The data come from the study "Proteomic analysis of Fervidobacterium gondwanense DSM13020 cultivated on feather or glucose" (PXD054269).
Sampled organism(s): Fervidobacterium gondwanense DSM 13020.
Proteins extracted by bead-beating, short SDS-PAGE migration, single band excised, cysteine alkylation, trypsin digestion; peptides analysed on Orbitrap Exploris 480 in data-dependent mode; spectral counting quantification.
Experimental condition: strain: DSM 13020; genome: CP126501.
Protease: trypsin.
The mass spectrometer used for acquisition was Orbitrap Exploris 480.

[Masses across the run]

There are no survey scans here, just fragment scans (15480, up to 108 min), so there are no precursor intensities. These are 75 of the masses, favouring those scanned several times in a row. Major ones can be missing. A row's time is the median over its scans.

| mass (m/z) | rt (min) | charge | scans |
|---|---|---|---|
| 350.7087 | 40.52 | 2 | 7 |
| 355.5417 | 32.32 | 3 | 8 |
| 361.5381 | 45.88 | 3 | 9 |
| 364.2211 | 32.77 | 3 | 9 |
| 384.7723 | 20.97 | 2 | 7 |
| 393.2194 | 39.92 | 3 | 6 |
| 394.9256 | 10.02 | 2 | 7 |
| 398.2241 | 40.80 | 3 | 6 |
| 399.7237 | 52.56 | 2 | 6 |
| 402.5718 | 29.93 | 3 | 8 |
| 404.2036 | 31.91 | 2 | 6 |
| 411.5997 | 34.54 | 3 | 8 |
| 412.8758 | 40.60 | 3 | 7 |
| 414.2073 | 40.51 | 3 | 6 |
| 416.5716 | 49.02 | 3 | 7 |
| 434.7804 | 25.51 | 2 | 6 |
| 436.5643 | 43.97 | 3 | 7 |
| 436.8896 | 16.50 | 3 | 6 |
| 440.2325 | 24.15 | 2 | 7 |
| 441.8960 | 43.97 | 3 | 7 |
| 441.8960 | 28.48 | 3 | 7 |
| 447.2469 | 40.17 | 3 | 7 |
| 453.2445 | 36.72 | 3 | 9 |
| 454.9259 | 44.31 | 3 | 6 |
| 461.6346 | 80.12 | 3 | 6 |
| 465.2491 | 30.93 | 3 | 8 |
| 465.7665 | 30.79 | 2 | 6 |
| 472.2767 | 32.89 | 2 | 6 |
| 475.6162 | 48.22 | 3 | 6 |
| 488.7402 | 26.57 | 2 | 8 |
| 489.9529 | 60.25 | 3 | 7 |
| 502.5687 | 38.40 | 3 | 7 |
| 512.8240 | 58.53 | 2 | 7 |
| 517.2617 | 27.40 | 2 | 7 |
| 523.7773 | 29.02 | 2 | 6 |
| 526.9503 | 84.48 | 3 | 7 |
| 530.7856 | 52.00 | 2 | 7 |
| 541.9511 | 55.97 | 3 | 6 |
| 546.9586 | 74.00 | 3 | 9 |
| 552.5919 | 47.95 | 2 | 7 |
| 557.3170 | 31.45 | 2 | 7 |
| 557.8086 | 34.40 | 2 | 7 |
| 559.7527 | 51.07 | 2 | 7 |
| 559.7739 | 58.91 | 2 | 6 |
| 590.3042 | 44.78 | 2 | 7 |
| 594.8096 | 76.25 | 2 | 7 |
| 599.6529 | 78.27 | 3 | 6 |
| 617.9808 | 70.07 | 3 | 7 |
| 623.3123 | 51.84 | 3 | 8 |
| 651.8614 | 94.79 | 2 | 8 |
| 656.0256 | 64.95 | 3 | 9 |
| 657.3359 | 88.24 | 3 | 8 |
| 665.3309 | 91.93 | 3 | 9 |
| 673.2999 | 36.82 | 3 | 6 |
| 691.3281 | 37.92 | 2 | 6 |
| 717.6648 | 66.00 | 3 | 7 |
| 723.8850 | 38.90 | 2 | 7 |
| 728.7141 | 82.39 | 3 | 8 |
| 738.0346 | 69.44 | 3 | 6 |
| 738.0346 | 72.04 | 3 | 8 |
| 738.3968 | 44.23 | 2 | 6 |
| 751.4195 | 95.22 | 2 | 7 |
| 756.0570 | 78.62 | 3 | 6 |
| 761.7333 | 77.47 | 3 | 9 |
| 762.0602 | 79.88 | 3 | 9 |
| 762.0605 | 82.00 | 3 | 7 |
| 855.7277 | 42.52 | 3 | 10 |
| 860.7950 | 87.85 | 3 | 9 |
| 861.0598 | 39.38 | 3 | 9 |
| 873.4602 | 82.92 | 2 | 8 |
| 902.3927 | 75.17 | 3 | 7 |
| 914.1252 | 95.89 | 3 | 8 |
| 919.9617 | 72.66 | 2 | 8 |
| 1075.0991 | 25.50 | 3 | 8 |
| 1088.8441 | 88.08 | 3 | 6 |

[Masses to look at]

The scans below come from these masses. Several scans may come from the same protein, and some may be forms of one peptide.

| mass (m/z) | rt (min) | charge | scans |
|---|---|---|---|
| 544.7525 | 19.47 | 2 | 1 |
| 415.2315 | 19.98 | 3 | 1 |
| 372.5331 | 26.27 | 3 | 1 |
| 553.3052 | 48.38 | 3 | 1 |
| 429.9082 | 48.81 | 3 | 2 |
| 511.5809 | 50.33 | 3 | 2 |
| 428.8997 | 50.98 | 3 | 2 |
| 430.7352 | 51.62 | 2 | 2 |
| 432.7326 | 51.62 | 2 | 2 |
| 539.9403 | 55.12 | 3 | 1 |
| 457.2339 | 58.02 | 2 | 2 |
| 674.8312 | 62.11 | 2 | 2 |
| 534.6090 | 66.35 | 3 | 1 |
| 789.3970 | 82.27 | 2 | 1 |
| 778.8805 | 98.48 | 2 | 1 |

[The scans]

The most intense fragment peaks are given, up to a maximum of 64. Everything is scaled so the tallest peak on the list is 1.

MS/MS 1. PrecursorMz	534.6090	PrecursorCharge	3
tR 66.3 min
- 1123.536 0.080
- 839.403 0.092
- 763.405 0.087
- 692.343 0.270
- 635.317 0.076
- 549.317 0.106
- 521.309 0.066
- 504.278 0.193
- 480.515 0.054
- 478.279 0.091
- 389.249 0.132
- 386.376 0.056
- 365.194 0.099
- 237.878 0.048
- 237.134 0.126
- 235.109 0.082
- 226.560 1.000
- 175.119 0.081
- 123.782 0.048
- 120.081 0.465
Explained peaks: 120.081 [immonium F]; 175.119 [y1]; 237.134 [b2]; 365.194 [b3]; 389.249 [y3]; 478.279 [b4]; 504.278 [y4]; 549.317 [b5]; 635.317 [y5]; 692.343 [y6]; 763.405 [b7]; 839.403 [y7]
Assignment: VHQLAVDFGMDTLR
Estimated probability: 99%

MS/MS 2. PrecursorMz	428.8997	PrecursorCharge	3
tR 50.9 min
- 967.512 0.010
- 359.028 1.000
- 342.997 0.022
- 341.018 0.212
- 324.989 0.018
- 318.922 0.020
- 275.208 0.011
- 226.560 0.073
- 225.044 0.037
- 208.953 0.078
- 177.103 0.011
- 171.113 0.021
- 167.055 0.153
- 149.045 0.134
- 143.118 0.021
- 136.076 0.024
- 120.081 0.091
Explained peaks: 120.081 [immonium F]; 136.076 [immonium Y]; 177.103 [a2]; 275.208 [y2]; 967.512 [y8]
Assignment: FGLAYTDLEKK
Estimated probability: 60%
Other candidates: another sequence or form (40%)

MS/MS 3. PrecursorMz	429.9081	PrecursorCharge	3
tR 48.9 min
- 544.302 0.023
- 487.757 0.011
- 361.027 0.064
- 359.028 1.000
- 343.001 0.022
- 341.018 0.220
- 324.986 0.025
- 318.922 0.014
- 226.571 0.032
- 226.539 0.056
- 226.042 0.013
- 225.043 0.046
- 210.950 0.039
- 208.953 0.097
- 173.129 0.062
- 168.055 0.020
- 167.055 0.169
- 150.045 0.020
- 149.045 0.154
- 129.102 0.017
Explained peaks: 129.102 [y1-H2O]; 173.129 [a2]; 487.757 [y9^2]; 544.302 [y10^2]
Assignment: SLIDRLPASGMK
Estimated probability: 60%
Other candidates: another sequence or form (40%)

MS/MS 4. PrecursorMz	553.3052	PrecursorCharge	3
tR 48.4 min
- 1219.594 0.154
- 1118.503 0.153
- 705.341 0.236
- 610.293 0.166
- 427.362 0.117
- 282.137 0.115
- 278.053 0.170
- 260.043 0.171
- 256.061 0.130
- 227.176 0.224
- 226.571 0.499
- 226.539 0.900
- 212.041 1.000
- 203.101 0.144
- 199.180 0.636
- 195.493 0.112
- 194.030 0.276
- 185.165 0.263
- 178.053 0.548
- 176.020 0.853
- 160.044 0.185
Explained peaks: 199.180 [a2]; 227.176 [b2]; 610.293 [y11^2]; 705.341 [y6]; 1219.594 [y11]
Assignment: IIIVTENGIADEKDK
Estimated probability: 60%
Other candidates: another sequence or form (40%)

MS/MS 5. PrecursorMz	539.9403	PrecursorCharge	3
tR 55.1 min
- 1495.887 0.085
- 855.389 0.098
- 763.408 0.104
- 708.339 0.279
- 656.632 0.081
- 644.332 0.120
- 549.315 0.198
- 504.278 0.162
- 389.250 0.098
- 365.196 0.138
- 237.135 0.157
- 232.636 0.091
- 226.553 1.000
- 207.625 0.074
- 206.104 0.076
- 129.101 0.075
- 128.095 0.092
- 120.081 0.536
Against scan 1, the neutral mass is about 15.99 Da heavier. The peaks in common include scan 1's b2, b3, b5, b7, y3 and y4. Shifted by that mass: that scan's y6 to 708.339, y7 to 855.389.
Explained peaks: 120.081 [immonium F]; 237.135 [b2]; 365.196 [b3]; 389.250 [y3]; 504.278 [y4]; 549.315 [b5]; 644.332 [y6-CH4SO]; 708.339 [y6]; 763.408 [b7]; 855.389 [y7]
Assignment: VHQLAVDFGM(+15.99)DTLR
Estimated probability: 99%

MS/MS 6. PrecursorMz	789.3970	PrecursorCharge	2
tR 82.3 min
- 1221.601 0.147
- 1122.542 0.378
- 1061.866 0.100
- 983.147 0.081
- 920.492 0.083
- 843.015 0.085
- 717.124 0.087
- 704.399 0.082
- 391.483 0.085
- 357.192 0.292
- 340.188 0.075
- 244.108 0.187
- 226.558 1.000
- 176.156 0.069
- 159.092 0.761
Explained peaks: 159.092 [immonium W]; 244.108 [int GW]; 340.188 [int PIE]; 357.192 [b3]; 704.399 [y6]; 1122.542 [y10]; 1221.601 [y11]
Assignment: LGWVSDDTPIEFAK
Estimated probability: 60%
Other candidates: another sequence or form (40%)

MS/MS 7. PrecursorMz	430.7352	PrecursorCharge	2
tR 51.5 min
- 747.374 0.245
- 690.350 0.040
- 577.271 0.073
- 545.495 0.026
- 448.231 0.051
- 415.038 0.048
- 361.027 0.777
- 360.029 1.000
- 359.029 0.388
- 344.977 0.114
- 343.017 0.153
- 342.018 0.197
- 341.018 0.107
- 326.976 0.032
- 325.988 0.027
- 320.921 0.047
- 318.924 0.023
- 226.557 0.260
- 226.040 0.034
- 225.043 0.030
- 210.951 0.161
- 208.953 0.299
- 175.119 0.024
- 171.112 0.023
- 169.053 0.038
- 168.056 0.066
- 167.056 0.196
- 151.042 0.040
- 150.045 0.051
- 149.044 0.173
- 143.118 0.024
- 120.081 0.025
Explained peaks: 143.118 [a2]; 171.112 [b2]; 175.119 [y1]; 448.231 [y3]; 577.271 [y4]; 690.350 [y5]; 747.374 [y6]
Assignment: IGIEWSR
Estimated probability: 90%

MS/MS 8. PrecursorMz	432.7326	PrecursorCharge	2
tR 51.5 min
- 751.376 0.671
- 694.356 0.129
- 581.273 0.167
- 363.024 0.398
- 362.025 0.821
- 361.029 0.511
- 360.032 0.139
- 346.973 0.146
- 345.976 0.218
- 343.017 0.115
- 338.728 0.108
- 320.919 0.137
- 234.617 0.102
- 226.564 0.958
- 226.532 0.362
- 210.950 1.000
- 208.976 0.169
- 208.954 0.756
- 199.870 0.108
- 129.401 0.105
Explained peaks: 581.273 [y4]; 694.356 [y5]; 751.376 [y6]
Assignment: IGIEW(+3.99)SR
Estimated probability: 35%
Other candidates: another sequence or form (65%)

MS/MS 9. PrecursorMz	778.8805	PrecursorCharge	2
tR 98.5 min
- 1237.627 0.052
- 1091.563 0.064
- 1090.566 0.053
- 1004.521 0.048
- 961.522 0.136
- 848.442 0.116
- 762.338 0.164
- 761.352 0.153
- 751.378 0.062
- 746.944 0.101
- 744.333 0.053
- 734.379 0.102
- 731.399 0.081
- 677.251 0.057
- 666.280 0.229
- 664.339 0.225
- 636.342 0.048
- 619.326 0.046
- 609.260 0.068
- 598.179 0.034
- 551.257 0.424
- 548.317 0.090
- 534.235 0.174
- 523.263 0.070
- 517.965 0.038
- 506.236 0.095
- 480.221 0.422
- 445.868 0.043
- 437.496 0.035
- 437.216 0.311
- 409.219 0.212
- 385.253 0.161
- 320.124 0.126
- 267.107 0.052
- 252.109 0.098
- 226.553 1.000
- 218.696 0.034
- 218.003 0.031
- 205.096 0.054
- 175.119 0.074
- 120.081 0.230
Explained peaks: 120.081 [immonium F]; 175.119 [y1]; 205.096 [b2]; 320.124 [b3]; 385.253 [y3]; 548.317 [y4]; 619.326 [y9^2]; 848.442 [y6]; 961.522 [y7]; 1090.566 [y8]; 1091.563 [y8 iso1]; 1237.627 [y9]
Assignment: FGDFELNWYPLR
Estimated probability: 99%

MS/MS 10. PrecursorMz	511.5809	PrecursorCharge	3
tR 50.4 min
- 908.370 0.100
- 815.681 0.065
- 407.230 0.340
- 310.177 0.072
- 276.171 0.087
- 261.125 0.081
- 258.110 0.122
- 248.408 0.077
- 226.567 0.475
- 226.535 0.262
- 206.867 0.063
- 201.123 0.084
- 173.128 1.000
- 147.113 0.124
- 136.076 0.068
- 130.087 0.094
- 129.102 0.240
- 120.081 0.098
Explained peaks: 120.081 [immonium F]; 129.102 [y1-H2O]; 130.087 [y1-NH3]; 136.076 [immonium Y]; 147.113 [y1]; 173.128 [a2]; 201.123 [b2]; 258.110 [int EQ]; 261.125 [int PY]; 276.171 [int FK]; 310.177 [y2]; 407.230 [y3]
Assignment: SIEQFKDYDPYK
Estimated probability: 90%

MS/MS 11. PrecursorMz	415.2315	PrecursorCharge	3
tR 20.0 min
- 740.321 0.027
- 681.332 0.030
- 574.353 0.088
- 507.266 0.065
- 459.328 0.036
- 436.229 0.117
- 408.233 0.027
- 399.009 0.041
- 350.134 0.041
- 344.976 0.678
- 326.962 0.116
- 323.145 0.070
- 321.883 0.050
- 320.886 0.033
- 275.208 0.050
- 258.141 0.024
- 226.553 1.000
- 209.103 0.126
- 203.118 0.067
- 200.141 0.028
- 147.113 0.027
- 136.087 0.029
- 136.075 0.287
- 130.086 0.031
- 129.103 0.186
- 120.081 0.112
Explained peaks: 129.103 [y1-H2O]; 130.086 [y1-NH3]; 136.075 [immonium Y]; 147.113 [y1]; 209.103 [b2]; 275.208 [y2]; 323.145 [b3]; 350.134 [int AYD]; 408.233 [a4]; 436.229 [b4]; 459.328 [y4]; 507.266 [b5]; 574.353 [y5]
Assignment: AHNLAYDAIKK
Estimated probability: 99%

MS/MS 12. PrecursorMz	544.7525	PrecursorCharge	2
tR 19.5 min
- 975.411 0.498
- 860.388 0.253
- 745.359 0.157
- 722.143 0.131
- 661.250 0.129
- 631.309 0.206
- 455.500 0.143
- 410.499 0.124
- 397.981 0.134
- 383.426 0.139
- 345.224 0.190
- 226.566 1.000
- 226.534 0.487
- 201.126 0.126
Explained peaks: 201.126 [a2]; 345.224 [y3]; 745.359 [y7]; 860.388 [y8]; 975.411 [y9]
Assignment: IDDNGNDGLR
Estimated probability: 99%

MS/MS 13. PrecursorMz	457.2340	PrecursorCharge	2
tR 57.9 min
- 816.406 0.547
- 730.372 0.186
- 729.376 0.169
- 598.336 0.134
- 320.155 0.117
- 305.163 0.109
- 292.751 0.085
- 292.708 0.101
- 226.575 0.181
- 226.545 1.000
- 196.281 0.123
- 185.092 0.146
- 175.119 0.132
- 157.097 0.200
Explained peaks: 157.097 [a2]; 175.119 [y1]; 185.092 [b2]; 305.163 [y2-NH3]; 598.336 [y4]; 729.376 [y5]; 816.406 [y6]
Assignment: PSMYIFR
Estimated probability: 99%

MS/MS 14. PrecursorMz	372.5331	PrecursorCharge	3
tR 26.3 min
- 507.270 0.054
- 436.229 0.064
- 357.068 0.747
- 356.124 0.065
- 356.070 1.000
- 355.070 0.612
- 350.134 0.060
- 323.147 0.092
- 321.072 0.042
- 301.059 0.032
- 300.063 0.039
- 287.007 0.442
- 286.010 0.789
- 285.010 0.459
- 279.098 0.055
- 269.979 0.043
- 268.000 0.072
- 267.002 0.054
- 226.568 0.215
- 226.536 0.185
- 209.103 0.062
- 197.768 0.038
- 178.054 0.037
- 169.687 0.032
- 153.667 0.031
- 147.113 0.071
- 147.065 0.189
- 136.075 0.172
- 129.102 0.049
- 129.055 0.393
Compared with scan 11, this peptide measures about 128.10 Da lighter. Recurring here: that scan's b2, b3, b4, b5 and y1.
Explained peaks: 129.102 [y1-H2O]; 136.075 [immonium Y]; 147.113 [y1]; 209.103 [b2]; 323.147 [b3]; 436.229 [b4]; 507.270 [b5]
Assignment: AHNLAYDAIK
Estimated probability: 90%

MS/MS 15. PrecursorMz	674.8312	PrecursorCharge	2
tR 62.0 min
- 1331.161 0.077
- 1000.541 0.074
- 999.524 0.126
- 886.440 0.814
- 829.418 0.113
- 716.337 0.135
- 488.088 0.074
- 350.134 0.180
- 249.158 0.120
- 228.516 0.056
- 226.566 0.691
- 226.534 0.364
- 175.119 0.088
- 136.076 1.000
Explained peaks: 136.076 [immonium Y]; 175.119 [y1]; 350.134 [b3]; 716.337 [y5]; 829.418 [y6]; 886.440 [y7]; 999.524 [y8]
Assignment: ADYIGINYYTR
Estimated probability: 99%

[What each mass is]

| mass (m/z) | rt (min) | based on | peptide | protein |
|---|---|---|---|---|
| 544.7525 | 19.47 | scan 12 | IDDNGNDGLR | tal |
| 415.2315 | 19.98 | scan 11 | AHNLAYDAIKK | Beta-glucosidase/6-phospho-beta-glucosidase/beta-galactosidase (A0A1M7S144) |
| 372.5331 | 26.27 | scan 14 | AHNLAYDAIK | Beta-glucosidase/6-phospho-beta-glucosidase/beta-galactosidase (A0A1M7S144) |
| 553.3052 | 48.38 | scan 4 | IIIVTENGIADEKDK (uncertain) | Beta-glucosidase/6-phospho-beta-glucosidase/beta-galactosidase (A0A1M7S144), if the peptide is right |
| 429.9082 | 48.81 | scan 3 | SLIDRLPASGMK (uncertain) | Beta-glucosidase/6-phospho-beta-glucosidase/beta-galactosidase (A0A1M7S144), if the peptide is right |
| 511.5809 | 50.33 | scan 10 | SIEQFKDYDPYK | Beta-glucosidase/6-phospho-beta-glucosidase/beta-galactosidase (A0A1M7S144) |
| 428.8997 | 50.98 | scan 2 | FGLAYTDLEKK (uncertain) | Beta-glucosidase/6-phospho-beta-glucosidase/beta-galactosidase (A0A1M7S144), if the peptide is right |
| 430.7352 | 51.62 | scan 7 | IGIEWSR | Beta-glucosidase/6-phospho-beta-glucosidase/beta-galactosidase (A0A1M7S144) |
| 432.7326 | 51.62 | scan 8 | IGIEW(+3.99)SR (only a guess) | Beta-glucosidase/6-phospho-beta-glucosidase/beta-galactosidase (A0A1M7S144), if the peptide is right |
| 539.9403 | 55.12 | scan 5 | VHQLAVDFGM(+15.99)DTLR | Beta-glucosidase/6-phospho-beta-glucosidase/beta-galactosidase (A0A1M7S144) |
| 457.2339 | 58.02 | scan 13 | PSMYIFR | Beta-glucosidase/6-phospho-beta-glucosidase/beta-galactosidase (A0A1M7S144) |
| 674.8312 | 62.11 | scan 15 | ADYIGINYYTR | Beta-glucosidase/6-phospho-beta-glucosidase/beta-galactosidase (A0A1M7S144) |
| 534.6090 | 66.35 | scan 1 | VHQLAVDFGMDTLR | Beta-glucosidase/6-phospho-beta-glucosidase/beta-galactosidase (A0A1M7S144) |
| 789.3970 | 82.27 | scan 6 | LGWVSDDTPIEFAK (uncertain) | Beta-glucosidase/6-phospho-beta-glucosidase/beta-galactosidase (A0A1M7S144), if the peptide is right |
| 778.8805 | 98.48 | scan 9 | FGDFELNWYPLR | Beta-glucosidase/6-phospho-beta-glucosidase/beta-galactosidase (A0A1M7S144) |

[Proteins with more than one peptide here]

- Scans 1, 5, 7, 9, 10, 11, 13, 14 and 15: 8 peptides of Beta-glucosidase/6-phospho-beta-glucosidase/beta-galactosidase (SAMN02745226_00405, A0A1M7S144). These scans cover residues 67-87, 230-240, 285-295, 308-319, 438-444 and 451-462 of its 466 residues. Scans 2, 3, 4, 6 and 8 may belong here too.